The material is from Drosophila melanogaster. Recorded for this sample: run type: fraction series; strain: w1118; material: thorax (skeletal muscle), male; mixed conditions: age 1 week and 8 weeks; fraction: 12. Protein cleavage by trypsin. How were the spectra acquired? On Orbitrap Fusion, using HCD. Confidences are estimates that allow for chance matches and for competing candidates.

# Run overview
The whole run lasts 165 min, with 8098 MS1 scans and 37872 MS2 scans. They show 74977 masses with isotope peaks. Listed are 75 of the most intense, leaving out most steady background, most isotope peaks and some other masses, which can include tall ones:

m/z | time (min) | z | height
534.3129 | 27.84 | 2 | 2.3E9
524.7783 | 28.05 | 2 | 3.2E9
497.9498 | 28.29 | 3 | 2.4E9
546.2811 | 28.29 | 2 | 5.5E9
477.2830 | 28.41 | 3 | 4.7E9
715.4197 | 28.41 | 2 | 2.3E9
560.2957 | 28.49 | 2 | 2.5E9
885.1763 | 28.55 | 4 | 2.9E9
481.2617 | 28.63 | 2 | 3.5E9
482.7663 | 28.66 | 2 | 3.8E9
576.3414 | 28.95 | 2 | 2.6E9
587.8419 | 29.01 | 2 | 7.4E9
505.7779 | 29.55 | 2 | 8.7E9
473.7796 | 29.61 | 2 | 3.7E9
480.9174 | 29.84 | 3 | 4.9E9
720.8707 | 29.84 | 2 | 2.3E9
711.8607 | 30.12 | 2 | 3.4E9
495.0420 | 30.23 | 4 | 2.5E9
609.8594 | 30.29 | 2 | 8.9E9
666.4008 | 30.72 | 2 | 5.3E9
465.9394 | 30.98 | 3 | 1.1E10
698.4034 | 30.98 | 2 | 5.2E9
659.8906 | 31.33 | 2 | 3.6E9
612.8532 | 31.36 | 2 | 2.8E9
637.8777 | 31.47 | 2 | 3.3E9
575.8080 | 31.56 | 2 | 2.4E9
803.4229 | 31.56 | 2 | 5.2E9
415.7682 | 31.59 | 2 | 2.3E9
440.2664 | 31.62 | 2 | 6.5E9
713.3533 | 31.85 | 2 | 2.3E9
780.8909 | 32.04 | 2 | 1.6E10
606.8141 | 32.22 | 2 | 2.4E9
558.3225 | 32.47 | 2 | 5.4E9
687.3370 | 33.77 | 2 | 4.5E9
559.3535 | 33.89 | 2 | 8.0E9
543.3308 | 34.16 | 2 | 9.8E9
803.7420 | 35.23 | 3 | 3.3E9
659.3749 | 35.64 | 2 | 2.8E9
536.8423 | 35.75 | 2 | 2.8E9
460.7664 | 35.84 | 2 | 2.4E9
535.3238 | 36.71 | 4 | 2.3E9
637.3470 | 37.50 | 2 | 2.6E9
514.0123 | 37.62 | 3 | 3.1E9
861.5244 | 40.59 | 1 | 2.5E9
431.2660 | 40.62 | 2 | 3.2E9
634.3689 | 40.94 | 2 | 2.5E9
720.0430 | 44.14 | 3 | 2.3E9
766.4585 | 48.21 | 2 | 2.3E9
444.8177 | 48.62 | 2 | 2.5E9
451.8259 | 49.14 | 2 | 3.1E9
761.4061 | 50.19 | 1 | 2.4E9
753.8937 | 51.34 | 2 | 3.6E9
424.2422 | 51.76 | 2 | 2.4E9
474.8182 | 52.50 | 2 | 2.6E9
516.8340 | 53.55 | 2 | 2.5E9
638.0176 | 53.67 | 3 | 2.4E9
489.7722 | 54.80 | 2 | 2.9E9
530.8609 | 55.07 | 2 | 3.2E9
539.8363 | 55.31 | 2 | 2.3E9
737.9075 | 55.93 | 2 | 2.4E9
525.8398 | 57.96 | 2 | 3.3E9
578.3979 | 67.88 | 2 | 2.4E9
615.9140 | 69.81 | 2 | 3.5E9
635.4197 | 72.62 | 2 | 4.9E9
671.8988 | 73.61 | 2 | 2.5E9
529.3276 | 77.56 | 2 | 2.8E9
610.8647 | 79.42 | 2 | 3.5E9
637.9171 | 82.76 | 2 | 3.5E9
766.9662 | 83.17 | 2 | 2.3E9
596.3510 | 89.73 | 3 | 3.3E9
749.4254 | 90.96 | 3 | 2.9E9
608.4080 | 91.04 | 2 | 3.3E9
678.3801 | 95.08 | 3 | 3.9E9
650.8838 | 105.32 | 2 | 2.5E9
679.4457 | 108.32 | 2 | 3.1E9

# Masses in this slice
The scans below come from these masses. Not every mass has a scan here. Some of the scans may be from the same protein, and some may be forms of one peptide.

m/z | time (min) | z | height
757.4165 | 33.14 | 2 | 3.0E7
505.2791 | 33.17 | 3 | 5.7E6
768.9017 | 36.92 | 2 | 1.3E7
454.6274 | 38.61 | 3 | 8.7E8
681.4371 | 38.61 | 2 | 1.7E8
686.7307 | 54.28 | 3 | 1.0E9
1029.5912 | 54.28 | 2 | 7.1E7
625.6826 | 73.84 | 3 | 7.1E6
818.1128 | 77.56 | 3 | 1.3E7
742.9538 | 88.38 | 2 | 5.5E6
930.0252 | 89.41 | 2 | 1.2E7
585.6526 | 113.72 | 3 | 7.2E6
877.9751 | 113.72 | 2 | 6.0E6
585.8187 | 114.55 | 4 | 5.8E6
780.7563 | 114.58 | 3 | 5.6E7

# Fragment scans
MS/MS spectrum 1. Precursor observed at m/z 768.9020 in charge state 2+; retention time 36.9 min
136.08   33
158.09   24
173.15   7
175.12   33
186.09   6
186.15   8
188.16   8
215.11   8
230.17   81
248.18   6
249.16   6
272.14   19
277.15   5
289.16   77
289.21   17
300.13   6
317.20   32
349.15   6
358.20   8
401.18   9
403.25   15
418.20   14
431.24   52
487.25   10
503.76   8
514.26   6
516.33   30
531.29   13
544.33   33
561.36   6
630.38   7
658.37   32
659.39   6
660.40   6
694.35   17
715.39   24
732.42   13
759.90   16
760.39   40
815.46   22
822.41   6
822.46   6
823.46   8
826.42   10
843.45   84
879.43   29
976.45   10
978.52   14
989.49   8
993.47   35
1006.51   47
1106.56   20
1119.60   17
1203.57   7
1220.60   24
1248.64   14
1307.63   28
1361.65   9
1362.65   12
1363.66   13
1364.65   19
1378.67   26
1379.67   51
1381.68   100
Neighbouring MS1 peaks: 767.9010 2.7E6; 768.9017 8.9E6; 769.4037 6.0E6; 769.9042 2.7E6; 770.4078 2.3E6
Peak identities:
136.08 immonium Y
158.09 y1-NH3+
175.12 y1+
186.09 int. GQ
215.11 y2-NH3+
230.17 intact tag
249.16 int. YL-CO
272.14 y3-NH3+
277.15 int. YL
289.16 y3+
289.21 a1+
300.13 int. NGQ
317.20 b1+
349.15 int. GQY
401.18 y4-NH3+
403.25 a2+
418.20 y4+
431.24 b2+
514.26 y5-NH3+
516.33 a3+
531.29 y5+
544.33 b3+
630.38 a4+
658.37 b4+
694.35 y6+
715.39 b5+
759.90 prec-H2O++
760.39 prec-NH3++
815.46 a6+
822.41 y7+
826.42 b6-NH3+
843.45 b6+
879.43 y8+
976.45 y9-NH3+
978.52 a7+
989.49 b7-NH3+
993.47 y9+
1006.51 b7+
1106.56 y10+
1119.60 b8+
1203.57 y11-NH3+
1220.60 y11+
1248.64 b9+
Possible peptides:
  (+229.16)-SNLNGQYLEGGR - confident
From: GH13859p (CG6676, Q95SM8)

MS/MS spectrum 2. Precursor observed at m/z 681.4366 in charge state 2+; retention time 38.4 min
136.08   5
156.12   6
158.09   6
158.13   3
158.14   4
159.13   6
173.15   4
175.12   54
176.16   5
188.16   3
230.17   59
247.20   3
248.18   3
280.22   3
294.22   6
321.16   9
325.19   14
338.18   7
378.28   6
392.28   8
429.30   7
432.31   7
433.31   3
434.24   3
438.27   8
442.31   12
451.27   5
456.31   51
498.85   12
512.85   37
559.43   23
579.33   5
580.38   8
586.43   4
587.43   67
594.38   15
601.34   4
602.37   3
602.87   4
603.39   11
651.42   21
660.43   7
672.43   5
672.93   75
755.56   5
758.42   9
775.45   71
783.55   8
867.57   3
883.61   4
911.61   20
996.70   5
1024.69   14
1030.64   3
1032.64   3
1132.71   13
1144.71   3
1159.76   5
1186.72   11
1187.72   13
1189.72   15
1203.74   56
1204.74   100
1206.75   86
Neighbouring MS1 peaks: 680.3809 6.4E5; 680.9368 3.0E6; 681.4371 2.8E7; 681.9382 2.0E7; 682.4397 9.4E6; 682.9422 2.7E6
Peak identities:
136.08 immonium Y
158.09 y1-NH3+
175.12 y1+
230.17 intact tag
321.16 y2-NH3+
325.19 int. PVQ
338.18 y2+
434.24 y3-NH3+
438.27 int. PVQL
451.27 y3+
456.31 b4++
512.85 b5++
559.43 a1+
579.33 y4+
587.43 b1+
594.38 b6++
601.34 int. PVQLY
672.43 prec-H2O++
672.93 prec-NH3++
755.56 a3+
758.42 y6-NH3+
775.45 y6+
783.55 b3+
883.61 a4+
911.61 b4+
996.70 a5+
1024.69 b5+
Possible peptides:
  (+229.16)-K(+229.16)PVQLYR - confident
From: Flightin (fln, P35554)

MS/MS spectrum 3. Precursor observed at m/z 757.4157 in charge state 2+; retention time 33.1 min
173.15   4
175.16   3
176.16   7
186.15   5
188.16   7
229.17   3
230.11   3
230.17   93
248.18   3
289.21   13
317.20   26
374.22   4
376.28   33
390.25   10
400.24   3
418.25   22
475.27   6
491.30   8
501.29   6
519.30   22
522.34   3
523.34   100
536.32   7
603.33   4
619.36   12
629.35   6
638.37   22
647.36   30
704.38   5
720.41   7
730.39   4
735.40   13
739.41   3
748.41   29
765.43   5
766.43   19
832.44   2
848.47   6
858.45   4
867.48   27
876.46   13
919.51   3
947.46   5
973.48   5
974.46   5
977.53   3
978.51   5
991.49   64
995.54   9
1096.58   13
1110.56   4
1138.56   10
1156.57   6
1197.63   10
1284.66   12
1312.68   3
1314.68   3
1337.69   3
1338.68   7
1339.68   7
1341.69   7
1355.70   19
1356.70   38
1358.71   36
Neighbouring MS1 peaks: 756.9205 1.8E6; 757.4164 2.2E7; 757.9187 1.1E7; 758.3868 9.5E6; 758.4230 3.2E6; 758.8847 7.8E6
Peak identities:
230.11 int. TQ
230.17 intact tag
289.21 a1+
317.20 b1+
376.28 y1+
390.25 a2+
400.24 b2-H2O+
418.25 b2+
491.30 a3+
501.29 b3-H2O+
519.30 b3+
523.34 y2+
619.36 a4+
629.35 b4-H2O+
638.37 y3+
647.36 b4+
720.41 a5+
730.39 b5-H2O+
748.41 b5+
766.43 y4+
848.47 a6+
858.45 b6-H2O+
867.48 y5+
876.46 b6+
973.48 b7-H2O+
974.46 b7-NH3+
977.53 y6-H2O+
978.51 y6-NH3+
991.49 b7+
995.54 y6+
1096.58 y7+
1110.56 a8+
1138.56 b8+
1197.63 y8+
Possible peptides:
  (+229.16)-STTQTQDFK(+229.16) - confident
From: FERM, ARHGEF and pleckstrin domain-containing protein 1 (Cdep, Q2M1E6)

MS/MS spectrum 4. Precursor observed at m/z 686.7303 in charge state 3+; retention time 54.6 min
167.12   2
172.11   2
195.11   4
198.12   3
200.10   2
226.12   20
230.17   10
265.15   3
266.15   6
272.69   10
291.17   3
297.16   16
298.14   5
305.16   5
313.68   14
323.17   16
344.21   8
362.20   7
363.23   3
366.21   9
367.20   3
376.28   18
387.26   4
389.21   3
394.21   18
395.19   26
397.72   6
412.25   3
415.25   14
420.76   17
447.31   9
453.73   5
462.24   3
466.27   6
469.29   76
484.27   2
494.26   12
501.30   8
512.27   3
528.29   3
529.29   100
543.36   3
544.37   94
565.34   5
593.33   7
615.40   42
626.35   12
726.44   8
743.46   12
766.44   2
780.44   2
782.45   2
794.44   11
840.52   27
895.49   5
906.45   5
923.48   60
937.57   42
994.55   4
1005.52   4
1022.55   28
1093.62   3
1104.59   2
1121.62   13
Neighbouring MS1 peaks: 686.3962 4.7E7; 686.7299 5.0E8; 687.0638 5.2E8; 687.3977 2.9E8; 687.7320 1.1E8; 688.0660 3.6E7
Peak identities:
167.12 int. PP-CO
172.11 int. QA-CO
195.11 int. PP
198.12 int. PQ-CO
200.10 int. QA
226.12 int. PQ
230.17 intact tag
266.15 int. PPA
272.69 y3++
297.16 int. PQA
298.14 int. PAE
323.17 int. PPQ
344.21 b1+
376.28 y1+
387.26 a2+
394.21 int. PPQA
395.19 int. PPAE
412.25 y6-NH3++
415.25 b2+
420.76 y6++
447.31 y2+
469.29 y7++
494.26 int. PPAEV
501.30 a3+
512.27 b3-NH3+
529.29 b3+
544.37 y3+
593.33 int. PPAEVV
615.40 y4+
626.35 b4+
726.44 y5-NH3+
743.46 y5+
766.44 a6+
794.44 b6+
840.52 y6+
895.49 a7+
906.45 b7-NH3+
923.48 b7+
937.57 y7+
994.55 a8+
1005.52 b8-NH3+
1022.55 b8+
1093.62 a9+
1104.59 b9-NH3+
1121.62 b9+
Possible peptides:
  (+229.16)-NANPPAEVVPPQAPAK(+229.16) - confident
From: NADH dehydrogenase [ubiquinone] iron-sulfur protein 3, mitochondrial (ND-30, Q9VZU4)

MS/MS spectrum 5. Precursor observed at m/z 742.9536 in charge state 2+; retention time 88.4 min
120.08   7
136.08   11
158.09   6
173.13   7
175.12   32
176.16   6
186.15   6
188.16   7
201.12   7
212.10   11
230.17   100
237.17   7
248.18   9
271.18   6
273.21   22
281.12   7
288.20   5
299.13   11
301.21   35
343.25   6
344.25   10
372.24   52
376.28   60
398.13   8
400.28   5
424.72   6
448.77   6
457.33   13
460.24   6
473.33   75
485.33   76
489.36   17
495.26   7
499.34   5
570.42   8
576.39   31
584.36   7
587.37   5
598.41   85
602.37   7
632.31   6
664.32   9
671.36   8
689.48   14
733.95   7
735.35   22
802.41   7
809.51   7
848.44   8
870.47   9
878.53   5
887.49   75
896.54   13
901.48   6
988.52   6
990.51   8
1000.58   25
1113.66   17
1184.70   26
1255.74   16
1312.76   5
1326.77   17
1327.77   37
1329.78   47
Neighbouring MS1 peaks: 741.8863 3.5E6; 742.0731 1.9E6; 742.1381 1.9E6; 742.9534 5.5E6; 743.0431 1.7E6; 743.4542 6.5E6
Peak identities:
158.09 y1-NH3+
173.13 int. SL-CO
175.12 y1+
201.12 int. SL
212.10 int. PN
230.17 intact tag
271.18 y2-NH3+
273.21 a1+
281.12 int. PNS-H2O
288.20 y2+
299.13 int. PNS
301.21 b1+
344.25 a2+
372.24 b2+
457.33 a3+
485.33 b3+
570.42 a4+
598.41 b4+
733.95 prec-H2O++
809.51 b6+
870.47 y8-NH3+
878.53 b7-H2O+
887.49 y8+
896.54 b7+
1000.58 y9+
1113.66 y10+
1184.70 y11+
Possible peptides:
  (+229.16)-AALLPNSLTSIR - confident
From: Protein kibra (kibra, Q9VFG8)

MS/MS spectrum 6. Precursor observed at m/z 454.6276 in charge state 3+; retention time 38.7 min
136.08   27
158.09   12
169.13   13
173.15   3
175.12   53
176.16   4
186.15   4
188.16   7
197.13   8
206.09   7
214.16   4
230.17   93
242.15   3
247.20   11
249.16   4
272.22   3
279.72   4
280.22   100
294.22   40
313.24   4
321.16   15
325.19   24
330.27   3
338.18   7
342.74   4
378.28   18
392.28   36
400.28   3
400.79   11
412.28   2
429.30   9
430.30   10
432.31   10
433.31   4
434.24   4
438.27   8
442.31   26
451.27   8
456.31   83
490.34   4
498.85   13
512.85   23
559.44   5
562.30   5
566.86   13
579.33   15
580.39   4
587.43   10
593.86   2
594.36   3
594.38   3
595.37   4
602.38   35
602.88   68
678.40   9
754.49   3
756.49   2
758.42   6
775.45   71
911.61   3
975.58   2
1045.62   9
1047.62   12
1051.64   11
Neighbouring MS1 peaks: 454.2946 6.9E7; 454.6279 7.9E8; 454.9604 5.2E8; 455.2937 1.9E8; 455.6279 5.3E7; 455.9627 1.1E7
The same neutral mass as scan 2, at another charge and at about the same time. Recurring here: scan 2's b4++, b5++, b6++, y1+, y2+, y3+, y4+ and y6+.
Peak identities:
136.08 immonium Y
158.09 y1-NH3+
169.13 int. PV-CO
175.12 y1+
197.13 int. PV
214.16 int. QL-CO
230.17 intact tag
242.15 int. QL
294.22 b1++
321.16 y2-NH3+
325.19 int. PVQ
338.18 y2+
342.74 b2++
392.28 b3++
434.24 y3-NH3+
438.27 int. PVQL
451.27 y3+
456.31 b4++
512.85 b5++
559.44 a1+
562.30 y4-NH3+
579.33 y4+
587.43 b1+
594.38 b6++
678.40 y5+
758.42 y6-NH3+
775.45 y6+
911.61 b4+
Possible peptides:
  (+229.16)-K(+229.16)PVQLYR - confident
From: Flightin (fln, P35554)

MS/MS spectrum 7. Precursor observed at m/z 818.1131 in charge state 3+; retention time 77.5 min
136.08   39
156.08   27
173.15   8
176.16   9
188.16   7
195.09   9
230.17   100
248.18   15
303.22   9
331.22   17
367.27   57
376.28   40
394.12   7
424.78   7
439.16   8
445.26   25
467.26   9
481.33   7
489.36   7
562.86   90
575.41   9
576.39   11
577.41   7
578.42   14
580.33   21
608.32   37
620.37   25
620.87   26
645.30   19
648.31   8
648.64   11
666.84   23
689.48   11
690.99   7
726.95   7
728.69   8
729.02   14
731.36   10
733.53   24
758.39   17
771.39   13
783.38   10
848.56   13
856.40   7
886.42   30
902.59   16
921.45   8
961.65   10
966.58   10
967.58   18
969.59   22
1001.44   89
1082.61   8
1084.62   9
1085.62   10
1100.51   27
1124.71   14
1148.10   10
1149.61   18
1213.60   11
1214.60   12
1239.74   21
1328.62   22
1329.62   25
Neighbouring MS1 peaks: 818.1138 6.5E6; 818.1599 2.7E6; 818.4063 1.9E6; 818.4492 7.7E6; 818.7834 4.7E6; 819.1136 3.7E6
Peak identities:
136.08 immonium Y
230.17 intact tag
303.22 a1+
331.22 b1+
367.27 y2++
376.28 y1+
394.12 int. YDD
424.78 y3++
445.26 b2+
481.33 y4++
562.86 y5++
580.33 a3+
608.32 b3+
620.37 y6++
620.87 y6++ isotope
733.53 y2+
771.39 b4+
848.56 y3+
886.42 b5+
961.65 y4+
1001.44 b6+
1100.51 b7+
1124.71 y5+
1213.60 b8+
1214.60 b8+ isotope
1239.74 y6+
1328.62 b9+
1329.62 b9+ isotope
Possible peptides:
  (+229.16)-TNYYDDVIDYIDK(+229.16)K(+229.16) - confident
From: Flightin (fln, P35554)

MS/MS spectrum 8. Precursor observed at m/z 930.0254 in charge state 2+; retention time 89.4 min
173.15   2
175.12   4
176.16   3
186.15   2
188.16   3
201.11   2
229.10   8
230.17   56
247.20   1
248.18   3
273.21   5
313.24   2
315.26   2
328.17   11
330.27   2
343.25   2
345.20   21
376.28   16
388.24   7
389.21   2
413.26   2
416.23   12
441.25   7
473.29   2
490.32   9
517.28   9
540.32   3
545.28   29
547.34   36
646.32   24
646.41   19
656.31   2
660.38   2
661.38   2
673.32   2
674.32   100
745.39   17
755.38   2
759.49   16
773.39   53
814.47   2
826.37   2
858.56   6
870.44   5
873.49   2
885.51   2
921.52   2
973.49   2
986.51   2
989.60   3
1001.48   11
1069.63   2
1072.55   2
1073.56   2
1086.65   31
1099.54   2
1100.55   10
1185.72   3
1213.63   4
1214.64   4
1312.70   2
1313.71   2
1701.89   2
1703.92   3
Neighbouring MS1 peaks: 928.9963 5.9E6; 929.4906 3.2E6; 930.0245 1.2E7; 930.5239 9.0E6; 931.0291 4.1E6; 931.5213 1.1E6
Peak identities:
201.11 int. PM-CO
229.10 int. PM
230.17 intact tag
328.17 int. VPM
345.20 b1+
376.28 y1+
388.24 a2+
416.23 b2+
441.25 int. PMVL
473.29 y2-NH3+
490.32 y2+
517.28 a3+
540.32 int. PMVLV
545.28 b3+
547.34 y3+
646.32 a4+
646.41 y4+
656.31 b4-H2O+
674.32 b4+
745.39 a5+
755.38 b5-H2O+
759.49 y5+
773.39 b5+
858.56 y6+
870.44 b6+
973.49 a7+
989.60 y7+
1001.48 b7+
1069.63 y8-NH3+
1072.55 a8+
1073.56 a8+ isotope
1086.65 y8+
1100.55 b8+
1185.72 y9+
1213.63 b9+
1214.64 b9+ isotope
1312.70 b10+
1313.71 b10+ isotope
Possible peptides:
  (+229.16)-DAEEVPMVLVGNK(+229.16) - confident
From: Ras-like protein 1 (Ras85D, P08646)

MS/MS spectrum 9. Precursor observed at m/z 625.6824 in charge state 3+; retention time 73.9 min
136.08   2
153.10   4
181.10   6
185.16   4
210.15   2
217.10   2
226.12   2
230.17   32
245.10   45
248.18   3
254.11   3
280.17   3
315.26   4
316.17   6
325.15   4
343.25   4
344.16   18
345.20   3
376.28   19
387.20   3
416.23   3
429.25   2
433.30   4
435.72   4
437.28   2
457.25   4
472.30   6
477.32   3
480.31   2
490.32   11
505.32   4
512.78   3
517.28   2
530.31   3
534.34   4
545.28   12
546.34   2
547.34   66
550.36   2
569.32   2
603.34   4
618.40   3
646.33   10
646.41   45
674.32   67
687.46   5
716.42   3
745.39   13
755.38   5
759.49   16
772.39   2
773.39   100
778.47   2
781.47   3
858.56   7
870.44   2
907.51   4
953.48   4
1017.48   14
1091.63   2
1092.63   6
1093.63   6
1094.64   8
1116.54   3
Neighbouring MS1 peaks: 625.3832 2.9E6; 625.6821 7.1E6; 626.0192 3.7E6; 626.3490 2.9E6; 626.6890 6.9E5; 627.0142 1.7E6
Compared with scan 8, the neutral mass is about 15.99 Da heavier. Recurring here: that scan's b5+, b6+, y1+, y2+, y3+, y4+, y5+ and y6+. Shifted by that mass: that scan's b7+ to 1017.48, b8+ to 1116.54.
Peak identities:
217.10 int. PM(+15.99)-CO
230.17 intact tag
245.10 int. PM(+15.99)
344.16 int. VPM(+15.99)
345.20 b1+
376.28 y1+
416.23 b2+
457.25 int. PM(+15.99)VL
490.32 y2+
517.28 a3+
530.31 y3-NH3+
545.28 b3+
547.34 y3+
646.33 a4+
646.41 y4+
674.32 b4+
745.39 a5+
755.38 b5-H2O+
759.49 y5+
773.39 b5+
858.56 y6+
870.44 b6+
953.48 b7-CH4SO+
1017.48 b7+
1116.54 b8+
Possible peptides:
  (+229.16)-DAEEVPM(+15.99)VLVGNK(+229.16) - confident
From: Ras-like protein 1 (Ras85D, P08646)

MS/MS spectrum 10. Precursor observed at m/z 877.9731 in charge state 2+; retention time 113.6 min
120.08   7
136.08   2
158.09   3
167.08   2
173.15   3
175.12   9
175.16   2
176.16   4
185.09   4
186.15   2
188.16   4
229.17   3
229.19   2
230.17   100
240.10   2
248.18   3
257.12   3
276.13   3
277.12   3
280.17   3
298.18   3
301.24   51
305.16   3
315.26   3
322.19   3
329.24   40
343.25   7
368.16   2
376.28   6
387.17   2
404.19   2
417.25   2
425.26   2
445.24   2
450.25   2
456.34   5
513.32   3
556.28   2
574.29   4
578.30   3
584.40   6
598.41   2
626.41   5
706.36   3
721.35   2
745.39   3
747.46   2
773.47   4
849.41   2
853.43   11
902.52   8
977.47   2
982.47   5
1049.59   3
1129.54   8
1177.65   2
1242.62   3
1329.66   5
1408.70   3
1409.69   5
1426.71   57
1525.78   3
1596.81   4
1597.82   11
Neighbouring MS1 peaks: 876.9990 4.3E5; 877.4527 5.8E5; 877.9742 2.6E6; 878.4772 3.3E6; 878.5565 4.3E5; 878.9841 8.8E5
Peak identities:
120.08 immonium F
158.09 y1-NH3+
167.08 int. PS-H2O
175.12 y1+
185.09 int. PS
230.17 intact tag
257.12 int. QQ
276.13 int. FQ
277.12 int. FE
280.17 int. PSL-H2O
298.18 int. PSL
301.24 a1+
305.16 y2-NH3+
322.19 y2+
329.24 b1+
404.19 int. FQQ
445.24 int. PSLF
450.25 y3+
513.32 b3+
574.29 int. PSLFE
578.30 y4+
598.41 a4+
626.41 b4+
706.36 y5+
721.35 int. PSLFEF
773.47 b5+
853.43 y6+
902.52 b6+
982.47 y7+
1049.59 b7+
1129.54 y8+
1177.65 b8+
1242.62 y9+
1329.66 y10+
1408.70 y11-H2O+
1409.69 y11-NH3+
1426.71 y11+
Possible peptides:
  (+229.16)-VPSLFEFQQQFR - confident
From: MIP26177p1 (CG11891-RD, M9Z4Q3)

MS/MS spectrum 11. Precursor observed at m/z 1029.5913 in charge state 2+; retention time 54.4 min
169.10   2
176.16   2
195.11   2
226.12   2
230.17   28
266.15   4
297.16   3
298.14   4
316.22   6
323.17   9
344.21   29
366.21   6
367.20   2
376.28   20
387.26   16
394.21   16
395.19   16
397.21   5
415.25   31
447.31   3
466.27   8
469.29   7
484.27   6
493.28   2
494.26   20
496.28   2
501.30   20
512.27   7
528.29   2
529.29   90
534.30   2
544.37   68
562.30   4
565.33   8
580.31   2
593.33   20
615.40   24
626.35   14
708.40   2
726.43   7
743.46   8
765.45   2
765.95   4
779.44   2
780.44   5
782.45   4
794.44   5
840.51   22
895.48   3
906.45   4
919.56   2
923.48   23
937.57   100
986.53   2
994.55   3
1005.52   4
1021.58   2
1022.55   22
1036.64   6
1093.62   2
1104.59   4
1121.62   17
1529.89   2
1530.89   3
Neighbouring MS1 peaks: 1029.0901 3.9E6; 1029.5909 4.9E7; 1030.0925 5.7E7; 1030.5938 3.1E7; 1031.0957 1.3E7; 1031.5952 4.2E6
The same neutral mass as scan 4, in a different charge state and at about the same time. Shared peaks include scan 4's b9+, y1+, y2+, y3+, y4+, y5+, y6+ and y7+.
Peak identities:
169.10 int. PA
195.11 int. PP
226.12 int. PQ
230.17 intact tag
266.15 int. PPA
297.16 int. PQA
298.14 int. PAE
316.22 a1+
323.17 int. PPQ
344.21 b1+
376.28 y1+
387.26 a2+
394.21 int. PPQA
395.19 int. PPAE
397.21 int. PAEV
415.25 b2+
447.31 y2+
494.26 int. PPAEV
496.28 int. PAEVV
501.30 a3+
512.27 b3-NH3+
529.29 b3+
544.37 y3+
562.30 int. PPQAPA
593.33 int. PPAEVV
615.40 y4+
626.35 b4+
708.40 y12-NH3++
726.43 y5-NH3+
743.46 y5+
765.45 y13++
765.95 y13++ isotope
794.44 b6+
840.51 y6+
895.48 a7+
906.45 b7-NH3+
923.48 b7+
937.57 y7+
994.55 a8+
1005.52 b8-NH3+
1022.55 b8+
1036.64 y8+
1093.62 a9+
1104.59 b9-NH3+
1121.62 b9+
1529.89 y13+
1530.89 y13+ isotope
Possible peptides:
  (+229.16)-NANPPAEVVPPQAPAK(+229.16) - confident
From: NADH dehydrogenase [ubiquinone] iron-sulfur protein 3, mitochondrial (ND-30, Q9VZU4)

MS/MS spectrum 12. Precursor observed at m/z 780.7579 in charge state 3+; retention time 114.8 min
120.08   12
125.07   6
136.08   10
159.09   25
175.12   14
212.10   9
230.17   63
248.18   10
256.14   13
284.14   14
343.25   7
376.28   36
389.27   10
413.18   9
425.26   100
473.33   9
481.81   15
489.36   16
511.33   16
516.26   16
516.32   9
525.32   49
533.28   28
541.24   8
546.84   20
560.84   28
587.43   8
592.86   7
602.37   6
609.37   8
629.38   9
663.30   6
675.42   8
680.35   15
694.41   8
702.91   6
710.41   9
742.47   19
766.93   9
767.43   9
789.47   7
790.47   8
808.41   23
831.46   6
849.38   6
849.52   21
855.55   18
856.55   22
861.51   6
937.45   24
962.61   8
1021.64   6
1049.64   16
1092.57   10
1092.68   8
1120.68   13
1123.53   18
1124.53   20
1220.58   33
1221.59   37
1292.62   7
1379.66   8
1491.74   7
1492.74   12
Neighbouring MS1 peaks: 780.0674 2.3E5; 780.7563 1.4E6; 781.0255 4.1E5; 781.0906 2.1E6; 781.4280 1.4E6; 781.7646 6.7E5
Peak identities:
120.08 immonium F
159.09 immonium W
175.12 y1+
212.10 int. PN
230.17 intact tag
256.14 int. PW-CO
284.14 int. PW
413.18 int. PWE
425.26 b3++
481.81 b4++
516.26 y4-NH3+
516.32 b5-H2O++
525.32 b5++
533.28 y4+
541.24 int. PWEQ
560.84 b6++
587.43 b1+
609.37 b7++
680.35 y5+
766.93 b9++
767.43 b9++ isotope
808.41 y6+
849.52 b3+
937.45 y7+
962.61 b4+
1021.64 a5+
1049.64 b5+
1092.68 a6+
1120.68 b6+
1123.53 y8+
1124.53 y8+ isotope
1220.58 y9+
1221.59 y9+ isotope
1491.74 y12+
1492.74 y12+ isotope
Possible peptides:
  (+229.16)-K(+229.16)FDLSAPWEQFPNFR - confident
From: NADH dehydrogenase [ubiquinone] iron-sulfur protein 3, mitochondrial (ND-30, Q9VZU4)

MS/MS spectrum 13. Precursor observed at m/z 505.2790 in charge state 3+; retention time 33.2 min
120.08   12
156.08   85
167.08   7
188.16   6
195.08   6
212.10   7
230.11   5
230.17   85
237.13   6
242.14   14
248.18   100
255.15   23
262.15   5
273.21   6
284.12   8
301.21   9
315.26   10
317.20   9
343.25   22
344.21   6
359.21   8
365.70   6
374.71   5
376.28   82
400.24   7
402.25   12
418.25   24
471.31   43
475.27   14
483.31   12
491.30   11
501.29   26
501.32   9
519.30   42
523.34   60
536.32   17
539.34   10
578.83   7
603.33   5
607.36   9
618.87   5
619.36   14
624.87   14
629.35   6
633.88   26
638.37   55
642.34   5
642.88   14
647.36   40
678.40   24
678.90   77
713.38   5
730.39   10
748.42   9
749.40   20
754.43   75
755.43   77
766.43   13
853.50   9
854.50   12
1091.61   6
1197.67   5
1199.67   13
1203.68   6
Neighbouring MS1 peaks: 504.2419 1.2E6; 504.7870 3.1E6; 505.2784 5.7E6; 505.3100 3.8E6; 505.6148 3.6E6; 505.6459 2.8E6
Same neutral mass as scan 3, in a different charge state and at about the same time. The peaks in common include scan 3's b1+, b2+, b3+, b4+, y1+, y2+, y3+ and y4+.
Peak identities:
120.08 immonium F
230.17 intact tag
317.20 b1+
374.71 y4-H2O++
376.28 y1+
400.24 b2-H2O+
418.25 b2+
491.30 a3+
501.29 b3-H2O+
519.30 b3+
523.34 y2+
619.36 a4+
629.35 b4-H2O+
638.37 y3+
647.36 b4+
730.39 b5-H2O+
748.42 y4-H2O+
749.40 y4-NH3+
766.43 y4+
Possible peptides:
  (+229.16)-STTQTQDFK(+229.16) - confident
From: FERM, ARHGEF and pleckstrin domain-containing protein 1 (Cdep, Q2M1E6)

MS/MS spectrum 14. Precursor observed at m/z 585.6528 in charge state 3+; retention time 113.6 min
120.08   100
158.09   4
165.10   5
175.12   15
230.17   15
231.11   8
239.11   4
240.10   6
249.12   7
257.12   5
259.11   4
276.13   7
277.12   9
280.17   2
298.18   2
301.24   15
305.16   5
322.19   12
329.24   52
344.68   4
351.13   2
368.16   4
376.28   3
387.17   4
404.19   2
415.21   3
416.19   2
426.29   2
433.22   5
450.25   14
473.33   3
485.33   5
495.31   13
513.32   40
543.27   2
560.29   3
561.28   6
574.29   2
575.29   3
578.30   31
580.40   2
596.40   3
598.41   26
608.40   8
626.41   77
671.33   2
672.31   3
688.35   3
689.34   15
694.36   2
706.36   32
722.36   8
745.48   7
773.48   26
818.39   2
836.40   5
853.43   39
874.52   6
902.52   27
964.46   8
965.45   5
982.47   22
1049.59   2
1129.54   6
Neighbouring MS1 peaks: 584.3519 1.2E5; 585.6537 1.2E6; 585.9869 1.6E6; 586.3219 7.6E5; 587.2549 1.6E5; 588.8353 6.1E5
The same neutral mass as scan 10, in a different charge state and at about the same time. Shared peaks include that scan's y1+, y2+, y3+, y4+, y5+, y6+, y7+ and y8+.
Peak identities:
120.08 immonium F
158.09 y1-NH3+
175.12 y1+
230.17 intact tag
249.12 int. FE-CO
257.12 int. QQ
259.11 int. FE-H2O
276.13 int. FQ
277.12 int. FE
280.17 int. PSL-H2O
298.18 int. PSL
301.24 a1+
305.16 y2-NH3+
322.19 y2+
329.24 b1+
404.19 int. FQQ
426.29 b2+
433.22 y3-NH3+
450.25 y3+
485.33 a3+
495.31 b3-H2O+
513.32 b3+
560.29 y4-H2O+
561.28 y4-NH3+
574.29 int. PSLFE
578.30 y4+
598.41 a4+
608.40 b4-H2O+
626.41 b4+
689.34 y5-NH3+
706.36 y5+
745.48 a5+
773.48 b5+
836.40 y6-NH3+
853.43 y6+
874.52 a6+
902.52 b6+
964.46 y7-H2O+
965.45 y7-NH3+
982.47 y7+
1049.59 b7+
1129.54 y8+
Possible peptides:
  (+229.16)-VPSLFEFQQQFR - confident
From: MIP26177p1 (CG11891-RD, M9Z4Q3)

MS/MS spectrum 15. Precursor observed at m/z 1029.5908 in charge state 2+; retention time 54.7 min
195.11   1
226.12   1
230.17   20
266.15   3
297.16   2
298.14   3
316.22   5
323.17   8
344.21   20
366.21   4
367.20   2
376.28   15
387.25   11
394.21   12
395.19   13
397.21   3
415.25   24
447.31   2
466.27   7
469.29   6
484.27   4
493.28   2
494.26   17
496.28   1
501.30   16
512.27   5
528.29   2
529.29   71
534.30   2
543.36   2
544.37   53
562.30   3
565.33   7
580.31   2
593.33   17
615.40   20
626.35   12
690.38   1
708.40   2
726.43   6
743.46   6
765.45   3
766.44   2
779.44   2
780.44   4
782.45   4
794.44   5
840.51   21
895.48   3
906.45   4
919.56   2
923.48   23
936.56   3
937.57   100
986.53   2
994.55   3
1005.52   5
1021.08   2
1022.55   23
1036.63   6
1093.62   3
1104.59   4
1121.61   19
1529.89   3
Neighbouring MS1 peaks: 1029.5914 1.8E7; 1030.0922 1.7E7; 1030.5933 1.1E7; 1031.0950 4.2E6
The same precursor as scan 11 and at about the same time. Shared peaks include that scan's y3+, y4+, y5+, y6+, y7+, y8+, y13+ and y13++.
Peak identities:
195.11 int. PP
226.12 int. PQ
230.17 intact tag
266.15 int. PPA
297.16 int. PQA
298.14 int. PAE
316.22 a1+
323.17 int. PPQ
344.21 b1+
376.28 y1+
387.25 a2+
394.21 int. PPQA
395.19 int. PPAE
397.21 int. PAEV
415.25 b2+
447.31 y2+
494.26 int. PPAEV
496.28 int. PAEVV
501.30 a3+
512.27 b3-NH3+
529.29 b3+
544.37 y3+
562.30 int. PPQAPA
593.33 int. PPAEVV
615.40 y4+
626.35 b4+
708.40 y12-NH3++
726.43 y5-NH3+
743.46 y5+
765.45 y13++
766.44 a6+
794.44 b6+
840.51 y6+
895.48 a7+
906.45 b7-NH3+
923.48 b7+
937.57 y7+
994.55 a8+
1005.52 b8-NH3+
1021.08 prec-NH3++
1022.55 b8+
1036.63 y8+
1093.62 a9+
1104.59 b9-NH3+
1121.61 b9+
1529.89 y13+
Possible peptides:
  (+229.16)-NANPPAEVVPPQAPAK(+229.16) - confident
From: NADH dehydrogenase [ubiquinone] iron-sulfur protein 3, mitochondrial (ND-30, Q9VZU4)

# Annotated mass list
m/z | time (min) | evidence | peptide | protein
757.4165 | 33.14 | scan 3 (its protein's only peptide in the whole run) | (+229.16)-STTQTQDFK(+229.16) | Cdep (rests on one peptide)
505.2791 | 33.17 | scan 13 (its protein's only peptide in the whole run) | (+229.16)-STTQTQDFK(+229.16) | Cdep (rests on one peptide)
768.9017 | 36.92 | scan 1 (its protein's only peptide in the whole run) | (+229.16)-SNLNGQYLEGGR | GH13859p (Q95SM8) (rests on one peptide)
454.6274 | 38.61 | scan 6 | (+229.16)-K(+229.16)PVQLYR | fln
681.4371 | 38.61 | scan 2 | (+229.16)-K(+229.16)PVQLYR | fln
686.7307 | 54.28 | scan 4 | (+229.16)-NANPPAEVVPPQAPAK(+229.16) | ND-30
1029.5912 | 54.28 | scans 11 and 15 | (+229.16)-NANPPAEVVPPQAPAK(+229.16) | ND-30
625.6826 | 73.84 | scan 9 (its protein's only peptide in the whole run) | (+229.16)-DAEEVPM(+15.99)VLVGNK(+229.16) | Ras85D (rests on one peptide)
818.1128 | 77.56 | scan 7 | (+229.16)-TNYYDDVIDYIDK(+229.16)K(+229.16) | fln
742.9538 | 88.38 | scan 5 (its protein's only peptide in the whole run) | (+229.16)-AALLPNSLTSIR | kibra (rests on one peptide)
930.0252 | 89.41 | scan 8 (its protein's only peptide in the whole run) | (+229.16)-DAEEVPMVLVGNK(+229.16) | Ras85D (rests on one peptide)
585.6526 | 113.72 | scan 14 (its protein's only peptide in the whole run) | (+229.16)-VPSLFEFQQQFR | MIP26177p1 (M9Z4Q3) (rests on one peptide)
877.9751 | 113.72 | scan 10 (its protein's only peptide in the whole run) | (+229.16)-VPSLFEFQQQFR | MIP26177p1 (M9Z4Q3) (rests on one peptide)
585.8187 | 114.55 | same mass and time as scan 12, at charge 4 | (+229.16)-K(+229.16)FDLSAPWEQFPNFR | ND-30
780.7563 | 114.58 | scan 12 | (+229.16)-K(+229.16)FDLSAPWEQFPNFR | ND-30

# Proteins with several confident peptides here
- Scans 2, 6 and 7: 2 peptides of Flightin (fln, P35554). These scans cover residues 77-83 and 101-114 of its 182 residues.
- Scans 4, 11, 12 and 15: 2 peptides of NADH dehydrogenase [ubiquinone] iron-sulfur protein 3, mitochondrial (ND-30, Q9VZU4). These scans cover residues 234-264 of its 265 residues.